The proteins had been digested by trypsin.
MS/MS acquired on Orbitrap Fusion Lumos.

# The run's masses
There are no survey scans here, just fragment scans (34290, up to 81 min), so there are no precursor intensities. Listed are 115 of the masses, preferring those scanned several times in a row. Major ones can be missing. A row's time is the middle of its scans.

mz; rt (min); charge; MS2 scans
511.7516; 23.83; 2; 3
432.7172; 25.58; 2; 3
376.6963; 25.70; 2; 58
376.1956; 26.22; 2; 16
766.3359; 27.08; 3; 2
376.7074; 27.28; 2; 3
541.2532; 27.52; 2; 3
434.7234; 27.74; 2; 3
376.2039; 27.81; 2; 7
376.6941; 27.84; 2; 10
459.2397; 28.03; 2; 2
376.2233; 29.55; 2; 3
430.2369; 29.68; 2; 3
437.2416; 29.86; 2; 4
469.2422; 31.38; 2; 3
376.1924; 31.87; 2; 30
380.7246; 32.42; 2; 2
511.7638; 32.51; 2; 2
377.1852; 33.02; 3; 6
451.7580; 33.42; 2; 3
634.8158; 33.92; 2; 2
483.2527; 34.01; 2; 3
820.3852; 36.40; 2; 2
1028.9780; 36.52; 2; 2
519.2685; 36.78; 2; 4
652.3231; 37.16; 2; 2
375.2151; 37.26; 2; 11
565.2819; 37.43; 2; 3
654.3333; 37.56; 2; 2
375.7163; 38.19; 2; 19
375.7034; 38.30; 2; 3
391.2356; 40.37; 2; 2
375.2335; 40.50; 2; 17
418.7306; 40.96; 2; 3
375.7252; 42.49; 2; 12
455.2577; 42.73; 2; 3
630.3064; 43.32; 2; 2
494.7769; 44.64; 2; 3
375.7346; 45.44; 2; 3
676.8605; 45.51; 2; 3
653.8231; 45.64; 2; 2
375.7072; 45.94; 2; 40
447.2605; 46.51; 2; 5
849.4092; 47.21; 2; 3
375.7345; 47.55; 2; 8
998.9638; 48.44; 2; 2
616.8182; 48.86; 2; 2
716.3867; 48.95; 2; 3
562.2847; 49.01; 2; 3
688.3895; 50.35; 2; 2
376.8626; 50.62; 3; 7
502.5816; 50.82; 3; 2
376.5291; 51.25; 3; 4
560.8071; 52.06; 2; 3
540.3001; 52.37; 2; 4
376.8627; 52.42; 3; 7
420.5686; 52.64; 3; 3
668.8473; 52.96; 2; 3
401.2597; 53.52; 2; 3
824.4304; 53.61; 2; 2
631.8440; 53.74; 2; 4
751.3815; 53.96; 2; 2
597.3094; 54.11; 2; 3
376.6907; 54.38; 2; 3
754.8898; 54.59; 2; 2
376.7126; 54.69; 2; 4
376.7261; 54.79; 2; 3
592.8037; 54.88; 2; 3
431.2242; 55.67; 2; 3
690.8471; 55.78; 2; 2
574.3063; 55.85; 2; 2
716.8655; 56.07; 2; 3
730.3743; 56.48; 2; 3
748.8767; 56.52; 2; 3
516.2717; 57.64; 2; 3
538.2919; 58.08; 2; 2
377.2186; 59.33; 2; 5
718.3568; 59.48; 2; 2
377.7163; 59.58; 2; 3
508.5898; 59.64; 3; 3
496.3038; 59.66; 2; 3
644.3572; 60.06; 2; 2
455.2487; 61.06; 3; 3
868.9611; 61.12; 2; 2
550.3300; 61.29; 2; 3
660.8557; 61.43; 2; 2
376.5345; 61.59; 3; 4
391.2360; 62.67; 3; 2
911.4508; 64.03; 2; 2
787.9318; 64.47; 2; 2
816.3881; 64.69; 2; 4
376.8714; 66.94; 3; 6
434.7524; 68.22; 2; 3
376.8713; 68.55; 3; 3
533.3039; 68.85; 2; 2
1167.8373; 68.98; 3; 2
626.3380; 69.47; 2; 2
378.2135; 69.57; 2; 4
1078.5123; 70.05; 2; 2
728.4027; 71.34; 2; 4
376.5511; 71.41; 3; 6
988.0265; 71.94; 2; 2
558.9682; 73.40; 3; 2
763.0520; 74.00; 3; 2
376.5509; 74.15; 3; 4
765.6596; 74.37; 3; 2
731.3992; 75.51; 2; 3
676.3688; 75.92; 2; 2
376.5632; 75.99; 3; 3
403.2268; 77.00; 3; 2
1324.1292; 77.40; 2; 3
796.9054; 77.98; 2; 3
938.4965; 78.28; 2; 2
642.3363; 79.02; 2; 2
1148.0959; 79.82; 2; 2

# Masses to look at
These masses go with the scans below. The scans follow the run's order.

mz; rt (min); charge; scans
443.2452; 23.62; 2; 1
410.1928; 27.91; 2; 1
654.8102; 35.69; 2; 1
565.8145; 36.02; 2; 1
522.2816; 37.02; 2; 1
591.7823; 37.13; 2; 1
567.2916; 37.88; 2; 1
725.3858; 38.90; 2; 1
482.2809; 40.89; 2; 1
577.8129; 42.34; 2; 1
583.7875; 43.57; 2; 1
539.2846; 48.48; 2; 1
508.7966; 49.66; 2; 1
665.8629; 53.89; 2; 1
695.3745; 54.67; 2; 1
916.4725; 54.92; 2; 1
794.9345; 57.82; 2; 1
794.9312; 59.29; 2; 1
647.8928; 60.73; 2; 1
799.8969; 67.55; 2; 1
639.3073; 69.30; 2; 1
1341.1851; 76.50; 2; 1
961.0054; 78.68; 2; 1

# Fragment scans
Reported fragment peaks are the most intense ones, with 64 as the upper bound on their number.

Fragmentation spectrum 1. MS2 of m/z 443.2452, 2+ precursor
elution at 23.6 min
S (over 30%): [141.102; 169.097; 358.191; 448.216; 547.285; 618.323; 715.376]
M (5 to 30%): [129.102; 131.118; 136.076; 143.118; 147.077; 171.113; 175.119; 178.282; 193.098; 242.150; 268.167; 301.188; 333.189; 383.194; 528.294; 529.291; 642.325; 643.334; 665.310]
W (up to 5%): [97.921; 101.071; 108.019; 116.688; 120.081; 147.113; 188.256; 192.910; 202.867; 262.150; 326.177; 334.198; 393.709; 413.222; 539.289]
Interpreted peaks: [(175.119, "y1"), (262.150, "y2"), (333.189, "y3"), (448.216, "y4"), (547.285, "y5"), (618.323, "y6"), (715.376, "y7"), (358.191, "y7^2"), (393.709, "y8^2"), (171.113, "b2"), (268.167, "b3"), (143.118, "a2"), (141.102, "internal AP-CO"), (169.097, "internal AP"), (383.194, "internal PAVD")]
Best candidate: VAPAVDASR
Confidence: 99%

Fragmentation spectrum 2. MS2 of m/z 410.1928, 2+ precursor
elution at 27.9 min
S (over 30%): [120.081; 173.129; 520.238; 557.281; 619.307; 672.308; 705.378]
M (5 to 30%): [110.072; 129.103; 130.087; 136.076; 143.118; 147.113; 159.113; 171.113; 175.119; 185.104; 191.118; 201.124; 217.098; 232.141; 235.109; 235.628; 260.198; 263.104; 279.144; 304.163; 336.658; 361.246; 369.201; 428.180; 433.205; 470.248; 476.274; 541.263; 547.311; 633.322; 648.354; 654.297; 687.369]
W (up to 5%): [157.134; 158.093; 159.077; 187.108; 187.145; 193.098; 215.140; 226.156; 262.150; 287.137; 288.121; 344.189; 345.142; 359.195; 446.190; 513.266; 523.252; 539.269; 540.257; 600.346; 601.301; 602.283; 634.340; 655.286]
Interpreted peaks: [(175.119, "y1"), (232.141, "y2"), (369.201, "y3"), (470.248, "y4"), (235.628, "y4^2"), (557.281, "y5"), (279.144, "y5^2"), (672.308, "y6"), (336.658, "y6^2"), (263.104, "b2"), (158.093, "y1-NH3"), (539.269, "y5-H2O"), (540.257, "y5-NH3"), (654.297, "y6-H2O"), (655.286, "y6-NH3"), (235.109, "a2"), (110.072, "imm. H"), (120.081, "imm. F")]
Best candidate: FDSTHGR
Confidence: 95%

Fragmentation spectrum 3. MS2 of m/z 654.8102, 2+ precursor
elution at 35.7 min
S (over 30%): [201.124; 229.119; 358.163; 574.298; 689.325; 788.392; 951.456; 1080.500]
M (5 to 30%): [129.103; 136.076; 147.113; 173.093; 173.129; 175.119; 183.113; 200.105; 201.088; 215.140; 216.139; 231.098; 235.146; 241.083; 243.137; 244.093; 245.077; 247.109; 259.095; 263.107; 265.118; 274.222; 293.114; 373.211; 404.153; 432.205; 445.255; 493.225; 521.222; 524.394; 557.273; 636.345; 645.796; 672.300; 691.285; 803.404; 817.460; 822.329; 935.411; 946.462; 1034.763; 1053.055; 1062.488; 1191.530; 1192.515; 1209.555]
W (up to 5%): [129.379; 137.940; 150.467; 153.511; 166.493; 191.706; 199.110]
Interpreted peaks: [(175.119, "y1"), (445.255, "y4"), (574.298, "y5"), (689.325, "y6"), (788.392, "y7"), (951.456, "y8"), (1080.500, "y9"), (1209.555, "y10"), (229.119, "b2"), (358.163, "b3"), (521.222, "b4"), (557.273, "y5-NH3"), (672.300, "y6-NH3"), (1062.488, "y9-H2O"), (1191.530, "y10-H2O"), (1192.515, "y10-NH3"), (201.124, "a2"), (645.796, "p-H2O^2"), (231.098, "internal EE-CO"), (241.083, "internal EE-H2O"), (244.093, "internal EN"), (245.077, "internal DE"), (259.095, "internal EE"), (265.118, "internal EY-CO"), (293.114, "internal EY"), (136.076, "imm. Y")]
Best candidate: VEEYVDENGVR
Confidence: 99%

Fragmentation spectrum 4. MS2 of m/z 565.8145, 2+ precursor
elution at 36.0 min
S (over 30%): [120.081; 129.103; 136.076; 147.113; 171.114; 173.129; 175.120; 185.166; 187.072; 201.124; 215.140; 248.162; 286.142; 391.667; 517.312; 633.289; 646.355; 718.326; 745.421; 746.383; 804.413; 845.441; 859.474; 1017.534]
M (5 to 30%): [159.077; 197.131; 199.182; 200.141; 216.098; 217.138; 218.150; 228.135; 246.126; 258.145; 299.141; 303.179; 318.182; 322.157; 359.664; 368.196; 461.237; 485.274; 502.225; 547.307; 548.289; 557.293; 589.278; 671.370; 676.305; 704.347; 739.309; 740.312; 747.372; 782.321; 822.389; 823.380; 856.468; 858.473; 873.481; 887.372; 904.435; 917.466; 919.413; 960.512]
Interpreted peaks: [(175.120, "y1"), (303.179, "y2"), (517.312, "y4"), (646.355, "y5"), (745.421, "y6"), (873.481, "y7"), (960.512, "y8"), (1017.534, "y9"), (171.114, "b2"), (258.145, "b3"), (485.274, "b5"), (368.196, "b4-H2O")]
Best candidate: LGSQVETLQR
Confidence: 99%

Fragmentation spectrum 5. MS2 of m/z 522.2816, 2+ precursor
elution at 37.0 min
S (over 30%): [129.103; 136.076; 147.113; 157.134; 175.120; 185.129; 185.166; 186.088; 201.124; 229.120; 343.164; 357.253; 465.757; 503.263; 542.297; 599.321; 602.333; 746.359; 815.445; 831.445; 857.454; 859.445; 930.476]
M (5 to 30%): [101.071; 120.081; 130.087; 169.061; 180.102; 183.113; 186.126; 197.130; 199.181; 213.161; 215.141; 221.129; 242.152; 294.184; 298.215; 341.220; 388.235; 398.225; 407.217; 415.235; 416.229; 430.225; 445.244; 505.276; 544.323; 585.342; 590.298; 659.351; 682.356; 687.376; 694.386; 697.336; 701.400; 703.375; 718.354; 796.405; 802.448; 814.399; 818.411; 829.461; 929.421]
Interpreted peaks: [(147.113, "y1"), (542.297, "y6"), (746.359, "y8"), (859.445, "y9"), (430.225, "y9^2"), (185.129, "b2"), (298.215, "b3"), (445.244, "b4"), (599.321, "b6"), (129.103, "y1-H2O"), (130.087, "y1-NH3"), (186.126, "y2-H2O"), (682.356, "y8-CH4SO"), (398.225, "y9-CH4SO^2"), (157.134, "a2")]
Best candidate: AIIM[Oxidation]GPPGSGK
Confidence: 50%
Other possibilities: ALIM[Oxidation]GPPGSGK (50%)

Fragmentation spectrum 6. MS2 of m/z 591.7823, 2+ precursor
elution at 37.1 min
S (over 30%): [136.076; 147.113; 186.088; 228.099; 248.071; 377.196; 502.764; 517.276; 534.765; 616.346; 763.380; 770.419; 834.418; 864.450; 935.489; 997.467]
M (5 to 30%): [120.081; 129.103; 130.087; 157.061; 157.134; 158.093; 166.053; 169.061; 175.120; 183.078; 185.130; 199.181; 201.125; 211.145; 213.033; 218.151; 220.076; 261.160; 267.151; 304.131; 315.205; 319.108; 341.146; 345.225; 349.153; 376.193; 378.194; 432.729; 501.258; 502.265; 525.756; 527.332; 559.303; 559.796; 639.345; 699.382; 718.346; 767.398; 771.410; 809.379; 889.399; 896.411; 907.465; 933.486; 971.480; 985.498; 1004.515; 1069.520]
Interpreted peaks: [(175.120, "y1"), (345.225, "y3"), (517.276, "y5"), (616.346, "y6"), (763.380, "y7"), (834.418, "y8"), (186.088, "b2"), (349.153, "b3"), (699.382, "y7-CH4SO"), (770.419, "y8-CH4SO"), (933.486, "y9-CH4SO"), (169.061, "b2-NH3"), (158.093, "a2"), (136.076, "imm. Y")]
Best candidate: ANYAM[Oxidation]VGDAVR
Confidence: 99%

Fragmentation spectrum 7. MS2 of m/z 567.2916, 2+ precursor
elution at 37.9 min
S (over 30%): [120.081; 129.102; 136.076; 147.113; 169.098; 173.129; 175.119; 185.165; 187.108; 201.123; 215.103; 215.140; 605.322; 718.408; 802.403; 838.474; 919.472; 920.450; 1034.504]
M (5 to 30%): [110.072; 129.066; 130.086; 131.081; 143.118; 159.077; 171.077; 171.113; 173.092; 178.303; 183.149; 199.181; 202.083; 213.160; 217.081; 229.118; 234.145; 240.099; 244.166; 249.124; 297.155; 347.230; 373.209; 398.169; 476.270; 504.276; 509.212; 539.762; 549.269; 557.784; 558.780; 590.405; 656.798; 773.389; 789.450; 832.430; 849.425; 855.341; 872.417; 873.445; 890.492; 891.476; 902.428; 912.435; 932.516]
Interpreted peaks: [(147.113, "y1"), (234.145, "y2"), (347.230, "y3"), (476.270, "y4"), (605.322, "y5"), (718.408, "y6"), (832.430, "y7"), (919.472, "y8"), (1034.504, "y9"), (215.103, "b2"), (129.102, "y1-H2O"), (130.086, "y1-NH3"), (398.169, "b4-H2O"), (187.108, "a2"), (558.780, "p-NH3^2")]
Best candidate: VDSNIEELSK
Confidence: 99%

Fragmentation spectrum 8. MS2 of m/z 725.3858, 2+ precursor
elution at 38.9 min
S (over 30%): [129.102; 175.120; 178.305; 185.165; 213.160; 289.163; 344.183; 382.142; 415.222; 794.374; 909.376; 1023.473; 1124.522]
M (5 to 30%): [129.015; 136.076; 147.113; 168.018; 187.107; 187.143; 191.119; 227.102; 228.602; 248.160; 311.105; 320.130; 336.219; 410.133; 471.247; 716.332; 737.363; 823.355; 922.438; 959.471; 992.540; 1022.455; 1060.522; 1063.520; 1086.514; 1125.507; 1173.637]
Interpreted peaks: [(147.113, "y1"), (248.160, "y2"), (737.363, "y6"), (794.374, "y7"), (922.438, "y8"), (1023.473, "y9"), (1124.522, "y10"), (213.160, "b2"), (129.102, "y1-H2O"), (1060.522, "y10-CH4SO"), (1086.514, "b10-NH3"), (185.165, "a2")]
Best candidate: VLLTTQGQDM[Oxidation]VTK
Confidence: 99%

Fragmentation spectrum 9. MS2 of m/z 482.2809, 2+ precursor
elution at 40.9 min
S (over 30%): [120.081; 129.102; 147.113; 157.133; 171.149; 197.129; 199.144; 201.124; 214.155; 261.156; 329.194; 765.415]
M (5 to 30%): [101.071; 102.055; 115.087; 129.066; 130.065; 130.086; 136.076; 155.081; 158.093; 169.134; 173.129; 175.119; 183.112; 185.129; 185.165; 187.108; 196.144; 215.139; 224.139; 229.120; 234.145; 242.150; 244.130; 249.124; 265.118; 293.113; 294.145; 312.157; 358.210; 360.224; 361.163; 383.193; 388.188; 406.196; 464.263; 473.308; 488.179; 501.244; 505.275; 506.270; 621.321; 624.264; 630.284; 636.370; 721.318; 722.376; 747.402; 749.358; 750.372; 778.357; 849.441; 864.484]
Interpreted peaks: [(147.113, "y1"), (261.156, "y2"), (360.224, "y3"), (473.308, "y4"), (636.370, "y5"), (765.415, "y6"), (864.484, "y7"), (199.144, "b2"), (129.102, "y1-H2O"), (130.086, "y1-NH3"), (244.130, "y2-NH3"), (747.402, "y6-H2O"), (171.149, "a2"), (388.188, "internal EYL-H2O"), (406.196, "internal EYL"), (102.055, "imm. E"), (136.076, "imm. Y")]
Best candidate: VVEYLVNK
Confidence: 99%

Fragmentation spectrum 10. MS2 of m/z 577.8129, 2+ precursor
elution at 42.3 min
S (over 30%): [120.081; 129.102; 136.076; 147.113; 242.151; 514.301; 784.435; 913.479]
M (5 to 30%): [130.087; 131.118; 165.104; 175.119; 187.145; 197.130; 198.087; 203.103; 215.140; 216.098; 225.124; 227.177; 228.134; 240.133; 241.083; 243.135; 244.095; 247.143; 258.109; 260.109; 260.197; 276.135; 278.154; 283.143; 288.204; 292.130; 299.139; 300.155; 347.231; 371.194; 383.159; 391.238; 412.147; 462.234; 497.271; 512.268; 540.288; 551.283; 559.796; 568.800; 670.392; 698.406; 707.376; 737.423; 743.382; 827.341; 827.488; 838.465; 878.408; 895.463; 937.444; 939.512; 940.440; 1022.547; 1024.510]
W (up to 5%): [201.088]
Interpreted peaks: [(147.113, "y1"), (260.197, "y2"), (347.231, "y3"), (737.423, "y6"), (838.465, "y7"), (939.512, "y8"), (216.098, "b2"), (129.102, "y1-H2O"), (130.087, "y1-NH3"), (198.087, "b2-H2O"), (299.139, "b3-H2O"), (568.800, "p-H2O^2"), (136.076, "imm. Y")]
Best candidate: QSTTYNLSIK
Confidence: 99%

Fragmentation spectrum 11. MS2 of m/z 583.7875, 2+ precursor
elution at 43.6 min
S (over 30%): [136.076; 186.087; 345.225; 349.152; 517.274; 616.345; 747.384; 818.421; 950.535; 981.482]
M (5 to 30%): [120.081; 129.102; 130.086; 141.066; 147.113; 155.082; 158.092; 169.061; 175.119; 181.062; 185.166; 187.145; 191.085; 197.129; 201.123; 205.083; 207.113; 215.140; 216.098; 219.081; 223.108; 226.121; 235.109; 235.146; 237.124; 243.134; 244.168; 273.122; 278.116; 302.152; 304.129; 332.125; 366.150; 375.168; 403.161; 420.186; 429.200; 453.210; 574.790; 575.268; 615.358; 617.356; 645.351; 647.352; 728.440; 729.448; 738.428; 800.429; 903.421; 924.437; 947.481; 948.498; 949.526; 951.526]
Against scan 6, the neutral mass is about 15.99 Da lighter. Shared peaks include that scan's b2, b3, y1, y3, y5 and y6. Shifted by that mass: that scan's y7 to 747.384, y8 to 818.421.
Interpreted peaks: [(175.119, "y1"), (345.225, "y3"), (517.274, "y5"), (616.345, "y6"), (747.384, "y7"), (818.421, "y8"), (981.482, "y9"), (186.087, "b2"), (349.152, "b3"), (420.186, "b4"), (169.061, "b2-NH3"), (332.125, "b3-NH3"), (403.161, "b4-NH3"), (158.092, "a2"), (575.268, "p-NH3^2"), (207.113, "internal YA-CO"), (235.109, "internal YA"), (278.116, "internal NY"), (302.152, "internal AMV"), (366.150, "internal YAM"), (136.076, "imm. Y")]
Best candidate: ANYAMVGDAVR
Confidence: 99%

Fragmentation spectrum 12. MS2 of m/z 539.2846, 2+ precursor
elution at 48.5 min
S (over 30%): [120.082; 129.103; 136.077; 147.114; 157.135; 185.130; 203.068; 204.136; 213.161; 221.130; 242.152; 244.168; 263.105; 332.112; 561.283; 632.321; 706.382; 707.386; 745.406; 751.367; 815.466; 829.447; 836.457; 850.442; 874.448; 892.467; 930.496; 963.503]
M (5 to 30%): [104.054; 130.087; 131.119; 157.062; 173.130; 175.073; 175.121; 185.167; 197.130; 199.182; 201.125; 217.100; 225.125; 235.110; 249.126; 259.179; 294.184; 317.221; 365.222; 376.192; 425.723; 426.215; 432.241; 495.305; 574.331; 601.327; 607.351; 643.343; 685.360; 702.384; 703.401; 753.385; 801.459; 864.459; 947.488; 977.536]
Interpreted peaks: [(147.114, "y1"), (204.136, "y2"), (317.221, "y3"), (702.384, "y6"), (815.466, "y7"), (930.496, "y8"), (263.105, "b2"), (376.192, "b3"), (129.103, "y1-H2O"), (130.087, "y1-NH3"), (685.360, "y6-NH3"), (235.110, "a2"), (120.082, "imm. F")]
Best candidate: FDLQEQIGK
Confidence: 99%

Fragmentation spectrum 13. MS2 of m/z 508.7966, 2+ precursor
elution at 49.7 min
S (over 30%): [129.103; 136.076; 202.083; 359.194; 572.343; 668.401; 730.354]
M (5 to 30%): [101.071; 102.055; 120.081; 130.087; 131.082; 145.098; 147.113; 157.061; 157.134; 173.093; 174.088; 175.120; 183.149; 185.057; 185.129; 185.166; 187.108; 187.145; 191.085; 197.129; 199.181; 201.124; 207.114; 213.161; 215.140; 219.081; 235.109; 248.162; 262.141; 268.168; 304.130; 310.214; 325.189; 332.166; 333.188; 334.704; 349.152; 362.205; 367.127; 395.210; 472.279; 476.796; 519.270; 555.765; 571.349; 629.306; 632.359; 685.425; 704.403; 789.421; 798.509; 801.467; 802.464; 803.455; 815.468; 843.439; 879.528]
Interpreted peaks: [(147.113, "y1"), (248.162, "y2"), (362.205, "y3"), (572.343, "y5"), (685.425, "y6"), (798.509, "y7"), (219.081, "b2"), (332.166, "b3"), (129.103, "y1-H2O"), (130.087, "y1-NH3"), (668.401, "y6-NH3"), (334.704, "y6-NH3^2"), (268.168, "b3-CH4SO"), (191.085, "a2"), (476.796, "p-CH4SO^2"), (325.189, "internal PIN")]
Best candidate: M[Oxidation]ALLPINTK
Confidence: 99%

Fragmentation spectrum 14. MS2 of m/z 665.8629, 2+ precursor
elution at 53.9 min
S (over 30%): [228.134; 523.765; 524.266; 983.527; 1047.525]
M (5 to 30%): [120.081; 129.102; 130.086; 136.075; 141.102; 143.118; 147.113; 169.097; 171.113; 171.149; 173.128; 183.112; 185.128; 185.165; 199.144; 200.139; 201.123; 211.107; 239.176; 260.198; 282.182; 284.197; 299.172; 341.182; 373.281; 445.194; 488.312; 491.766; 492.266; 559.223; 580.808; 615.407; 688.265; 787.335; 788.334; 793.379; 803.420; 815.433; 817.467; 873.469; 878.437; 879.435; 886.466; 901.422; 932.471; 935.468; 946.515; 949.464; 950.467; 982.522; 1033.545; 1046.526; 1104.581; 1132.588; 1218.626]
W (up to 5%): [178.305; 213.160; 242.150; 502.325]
Interpreted peaks: no assignments
Best candidate: no peptide assigned

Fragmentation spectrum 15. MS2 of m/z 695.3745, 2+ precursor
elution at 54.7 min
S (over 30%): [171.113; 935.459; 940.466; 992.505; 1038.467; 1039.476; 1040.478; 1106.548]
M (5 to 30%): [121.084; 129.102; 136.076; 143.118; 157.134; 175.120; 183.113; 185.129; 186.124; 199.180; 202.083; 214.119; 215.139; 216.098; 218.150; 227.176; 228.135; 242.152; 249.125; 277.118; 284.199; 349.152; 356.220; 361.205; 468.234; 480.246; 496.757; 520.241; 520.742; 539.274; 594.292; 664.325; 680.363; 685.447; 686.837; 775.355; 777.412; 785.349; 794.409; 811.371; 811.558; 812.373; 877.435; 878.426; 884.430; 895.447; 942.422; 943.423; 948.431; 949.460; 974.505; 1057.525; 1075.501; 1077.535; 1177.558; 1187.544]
Interpreted peaks: [(218.150, "y2"), (480.246, "y4"), (680.363, "y6"), (794.409, "y7"), (895.447, "y8"), (992.505, "y9"), (496.757, "y9^2"), (1106.548, "y10"), (171.113, "b2"), (284.199, "b3"), (129.102, "y1-H2O"), (877.435, "y8-H2O"), (878.426, "y8-NH3"), (974.505, "y9-H2O"), (143.118, "a2")]
Best candidate: VALNPTNTVFDAK
Confidence: 99%

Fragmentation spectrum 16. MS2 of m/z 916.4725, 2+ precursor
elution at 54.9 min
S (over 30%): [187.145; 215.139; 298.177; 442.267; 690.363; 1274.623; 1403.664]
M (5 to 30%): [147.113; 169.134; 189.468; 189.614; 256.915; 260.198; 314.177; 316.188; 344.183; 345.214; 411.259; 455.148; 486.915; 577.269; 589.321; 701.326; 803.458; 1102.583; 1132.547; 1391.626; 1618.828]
Interpreted peaks: [(147.113, "y1"), (260.198, "y2"), (589.321, "y5"), (690.363, "y6"), (803.458, "y7"), (1102.583, "y10"), (1274.623, "y12"), (1403.664, "y13"), (215.139, "b2"), (316.188, "b3"), (298.177, "b3-H2O"), (411.259, "b4-H2O"), (187.145, "a2"), (344.183, "internal TIE")]
Best candidate: TITIEGDGNQLTAEELK
Confidence: 99%

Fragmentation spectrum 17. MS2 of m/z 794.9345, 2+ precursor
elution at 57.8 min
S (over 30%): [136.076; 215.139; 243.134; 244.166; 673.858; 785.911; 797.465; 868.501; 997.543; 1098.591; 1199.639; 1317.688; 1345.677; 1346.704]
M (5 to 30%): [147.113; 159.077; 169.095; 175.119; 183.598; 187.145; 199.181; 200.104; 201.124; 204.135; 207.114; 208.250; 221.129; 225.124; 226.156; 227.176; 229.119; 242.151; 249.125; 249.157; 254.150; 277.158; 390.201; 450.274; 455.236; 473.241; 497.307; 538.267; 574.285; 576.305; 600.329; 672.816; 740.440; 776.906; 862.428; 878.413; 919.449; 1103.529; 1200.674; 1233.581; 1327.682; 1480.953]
Interpreted peaks: [(147.113, "y1"), (244.166, "y2"), (497.307, "y5"), (740.440, "y7"), (797.465, "y8"), (868.501, "y9"), (997.543, "y10"), (1098.591, "y11"), (1199.639, "y12"), (600.329, "y12^2"), (1346.704, "y13"), (673.858, "y13^2"), (243.134, "b2"), (390.201, "b3"), (1345.677, "b13"), (226.156, "y2-H2O"), (225.124, "b2-H2O"), (473.241, "b4-H2O"), (574.285, "b5-H2O"), (215.139, "a2"), (1317.688, "a13"), (785.911, "p-H2O^2"), (221.129, "internal FT-CO"), (249.125, "internal FT"), (254.150, "internal PGV")]
Best candidate: Q[Deamidated]LFTTEAGSRPGVPK
Confidence: 90%

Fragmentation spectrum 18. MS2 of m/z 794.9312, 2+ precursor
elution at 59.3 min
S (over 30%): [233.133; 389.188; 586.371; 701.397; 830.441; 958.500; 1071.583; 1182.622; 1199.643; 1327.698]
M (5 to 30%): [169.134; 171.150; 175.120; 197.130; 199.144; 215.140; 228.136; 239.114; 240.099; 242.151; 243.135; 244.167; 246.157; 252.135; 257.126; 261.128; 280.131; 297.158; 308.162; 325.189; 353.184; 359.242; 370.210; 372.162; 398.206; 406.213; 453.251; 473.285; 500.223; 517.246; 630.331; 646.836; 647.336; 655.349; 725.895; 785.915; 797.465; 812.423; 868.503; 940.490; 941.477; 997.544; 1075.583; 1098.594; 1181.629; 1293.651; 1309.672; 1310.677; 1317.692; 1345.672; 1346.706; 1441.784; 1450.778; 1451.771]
Interpreted peaks: [(244.167, "y2"), (797.465, "y8"), (868.503, "y9"), (997.544, "y10"), (1098.594, "y11"), (1199.643, "y12"), (1346.706, "y13"), (242.151, "b2"), (1181.629, "y12-H2O"), (1182.622, "y12-NH3"), (1441.784, "y14-H2O"), (785.915, "p-NH3^2")]
Best candidate: QLFTTEAGSRPGVPK isolated at M+1
Confidence: 90%
Other possibilities: Q[Deamidated]LFTTEAGSRPGVPK (10%)

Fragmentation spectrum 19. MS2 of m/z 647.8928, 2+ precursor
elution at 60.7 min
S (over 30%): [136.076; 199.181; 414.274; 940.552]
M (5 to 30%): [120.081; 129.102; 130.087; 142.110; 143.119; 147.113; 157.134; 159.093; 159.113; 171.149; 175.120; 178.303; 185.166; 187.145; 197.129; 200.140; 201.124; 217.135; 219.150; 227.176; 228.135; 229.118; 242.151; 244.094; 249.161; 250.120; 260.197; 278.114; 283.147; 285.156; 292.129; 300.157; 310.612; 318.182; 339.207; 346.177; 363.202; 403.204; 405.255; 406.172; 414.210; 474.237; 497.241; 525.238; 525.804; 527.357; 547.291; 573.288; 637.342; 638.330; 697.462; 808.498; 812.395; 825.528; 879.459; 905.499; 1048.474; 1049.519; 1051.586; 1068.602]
Interpreted peaks: [(147.113, "y1"), (260.197, "y2"), (414.274, "y4"), (527.357, "y5"), (697.462, "y7"), (825.528, "y8"), (940.552, "y9"), (1068.602, "y10"), (227.176, "b2"), (129.102, "y1-H2O"), (130.087, "y1-NH3"), (808.498, "y8-NH3"), (1051.586, "y10-NH3"), (525.804, "y10-H2O^2"), (199.181, "a2")]
Best candidate: ILQDQGIIPGIK
Confidence: 99%

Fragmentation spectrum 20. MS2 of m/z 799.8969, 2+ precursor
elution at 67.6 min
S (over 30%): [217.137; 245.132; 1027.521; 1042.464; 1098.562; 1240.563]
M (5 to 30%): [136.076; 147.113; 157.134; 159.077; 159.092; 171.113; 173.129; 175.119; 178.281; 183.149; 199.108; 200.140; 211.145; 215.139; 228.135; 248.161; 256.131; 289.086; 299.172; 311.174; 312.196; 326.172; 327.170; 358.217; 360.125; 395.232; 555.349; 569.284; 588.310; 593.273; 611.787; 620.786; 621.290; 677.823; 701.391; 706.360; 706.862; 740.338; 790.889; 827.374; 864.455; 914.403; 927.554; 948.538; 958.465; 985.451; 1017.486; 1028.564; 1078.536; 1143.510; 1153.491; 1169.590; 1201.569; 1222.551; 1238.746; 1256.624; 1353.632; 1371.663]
Interpreted peaks: [(175.119, "y1"), (588.310, "y5"), (701.391, "y6"), (864.455, "y7"), (1027.521, "y8"), (1098.562, "y9"), (1169.590, "y10"), (1256.624, "y11"), (1371.663, "y12"), (228.135, "b2"), (1353.632, "y12-H2O"), (677.823, "y12-NH3^2"), (200.140, "a2"), (790.889, "p-H2O^2"), (299.172, "internal LNA"), (136.076, "imm. Y")]
Best candidate: LNDSAAYYLNALDR
Confidence: 99%

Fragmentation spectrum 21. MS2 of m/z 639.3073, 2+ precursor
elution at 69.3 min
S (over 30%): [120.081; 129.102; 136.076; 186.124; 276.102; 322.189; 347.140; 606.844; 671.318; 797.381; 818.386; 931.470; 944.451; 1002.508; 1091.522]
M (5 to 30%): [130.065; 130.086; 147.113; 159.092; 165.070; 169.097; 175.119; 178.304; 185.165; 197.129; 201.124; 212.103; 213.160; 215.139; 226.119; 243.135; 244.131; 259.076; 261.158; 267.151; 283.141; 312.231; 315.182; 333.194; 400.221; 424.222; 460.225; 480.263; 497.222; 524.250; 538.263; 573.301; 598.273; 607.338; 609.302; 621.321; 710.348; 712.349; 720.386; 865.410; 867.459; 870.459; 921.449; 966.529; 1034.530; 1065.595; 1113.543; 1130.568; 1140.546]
Interpreted peaks: [(175.119, "y1"), (322.189, "y2"), (524.250, "y4"), (671.318, "y5"), (818.386, "y6"), (931.470, "y7"), (1002.508, "y8"), (1130.568, "y9"), (276.102, "b2"), (347.140, "b3"), (460.225, "b4"), (1113.543, "y9-NH3"), (212.103, "b2-CH4SO"), (259.076, "b2-NH3"), (283.141, "b3-CH4SO"), (120.081, "imm. F")]
Best candidate: M[Oxidation]QAIFFSDFR
Confidence: 99%

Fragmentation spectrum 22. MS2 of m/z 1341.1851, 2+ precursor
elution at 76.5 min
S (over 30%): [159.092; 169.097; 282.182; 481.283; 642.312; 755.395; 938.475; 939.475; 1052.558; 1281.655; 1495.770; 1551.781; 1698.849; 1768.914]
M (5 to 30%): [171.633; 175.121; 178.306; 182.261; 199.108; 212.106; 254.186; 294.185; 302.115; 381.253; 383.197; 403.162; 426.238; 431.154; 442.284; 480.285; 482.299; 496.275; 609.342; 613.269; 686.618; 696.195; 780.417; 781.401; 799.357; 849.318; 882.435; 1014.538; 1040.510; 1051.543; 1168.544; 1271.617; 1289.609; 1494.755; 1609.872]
Interpreted peaks: [(175.121, "y1"), (609.342, "y5"), (882.435, "y8"), (1040.510, "y10"), (1168.544, "y11"), (1281.655, "y12"), (1494.755, "y14"), (1551.781, "y15"), (1698.849, "y16"), (383.197, "b4"), (496.275, "b5"), (1495.770, "b15-H2O"), (282.182, "internal PAI"), (381.253, "internal PAIV")]
Best candidate: VDPAIVDSSVFGNVIQSASDAAYISR
Confidence: 90%

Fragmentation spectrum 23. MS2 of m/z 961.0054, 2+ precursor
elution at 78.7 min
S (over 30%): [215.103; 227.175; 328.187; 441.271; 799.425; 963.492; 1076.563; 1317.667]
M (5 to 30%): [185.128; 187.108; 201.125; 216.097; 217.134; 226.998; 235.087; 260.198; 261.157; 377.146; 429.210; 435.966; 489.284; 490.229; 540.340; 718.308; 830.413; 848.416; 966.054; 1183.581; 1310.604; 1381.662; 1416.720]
Interpreted peaks: [(260.198, "y2"), (1381.662, "y12"), (215.103, "b2"), (328.187, "b3"), (441.271, "b4"), (540.340, "b5"), (1317.667, "y12-CH4SO"), (187.108, "a2")]
Best candidate: DVILVAQGEM[Oxidation]ALEEFLK
Confidence: 80%
Other possibilities: DVLLVAQGEM[Oxidation]ALEEFLK (10%)

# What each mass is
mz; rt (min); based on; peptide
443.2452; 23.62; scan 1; VAPAVDASR
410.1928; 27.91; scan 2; FDSTHGR
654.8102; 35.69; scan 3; VEEYVDENGVR
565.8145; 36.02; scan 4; LGSQVETLQR
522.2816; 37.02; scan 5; AIIM[Oxidation]GPPGSGK (I or L uncertain)
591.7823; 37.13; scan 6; ANYAM[Oxidation]VGDAVR
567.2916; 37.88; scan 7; VDSNIEELSK
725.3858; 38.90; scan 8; VLLTTQGQDM[Oxidation]VTK
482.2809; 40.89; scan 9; VVEYLVNK
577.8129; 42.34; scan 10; QSTTYNLSIK
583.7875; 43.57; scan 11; ANYAMVGDAVR
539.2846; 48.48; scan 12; FDLQEQIGK
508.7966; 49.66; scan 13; M[Oxidation]ALLPINTK
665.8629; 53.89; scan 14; no label
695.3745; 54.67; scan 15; VALNPTNTVFDAK
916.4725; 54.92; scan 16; TITIEGDGNQLTAEELK
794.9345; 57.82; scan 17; Q[Deamidated]LFTTEAGSRPGVPK
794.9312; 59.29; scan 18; QLFTTEAGSRPGVPK isolated at M+1
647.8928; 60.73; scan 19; ILQDQGIIPGIK
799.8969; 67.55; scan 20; LNDSAAYYLNALDR
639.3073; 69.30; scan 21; M[Oxidation]QAIFFSDFR
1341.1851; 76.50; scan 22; VDPAIVDSSVFGNVIQSASDAAYISR
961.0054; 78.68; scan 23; DVILVAQGEM[Oxidation]ALEEFLK (I or L uncertain)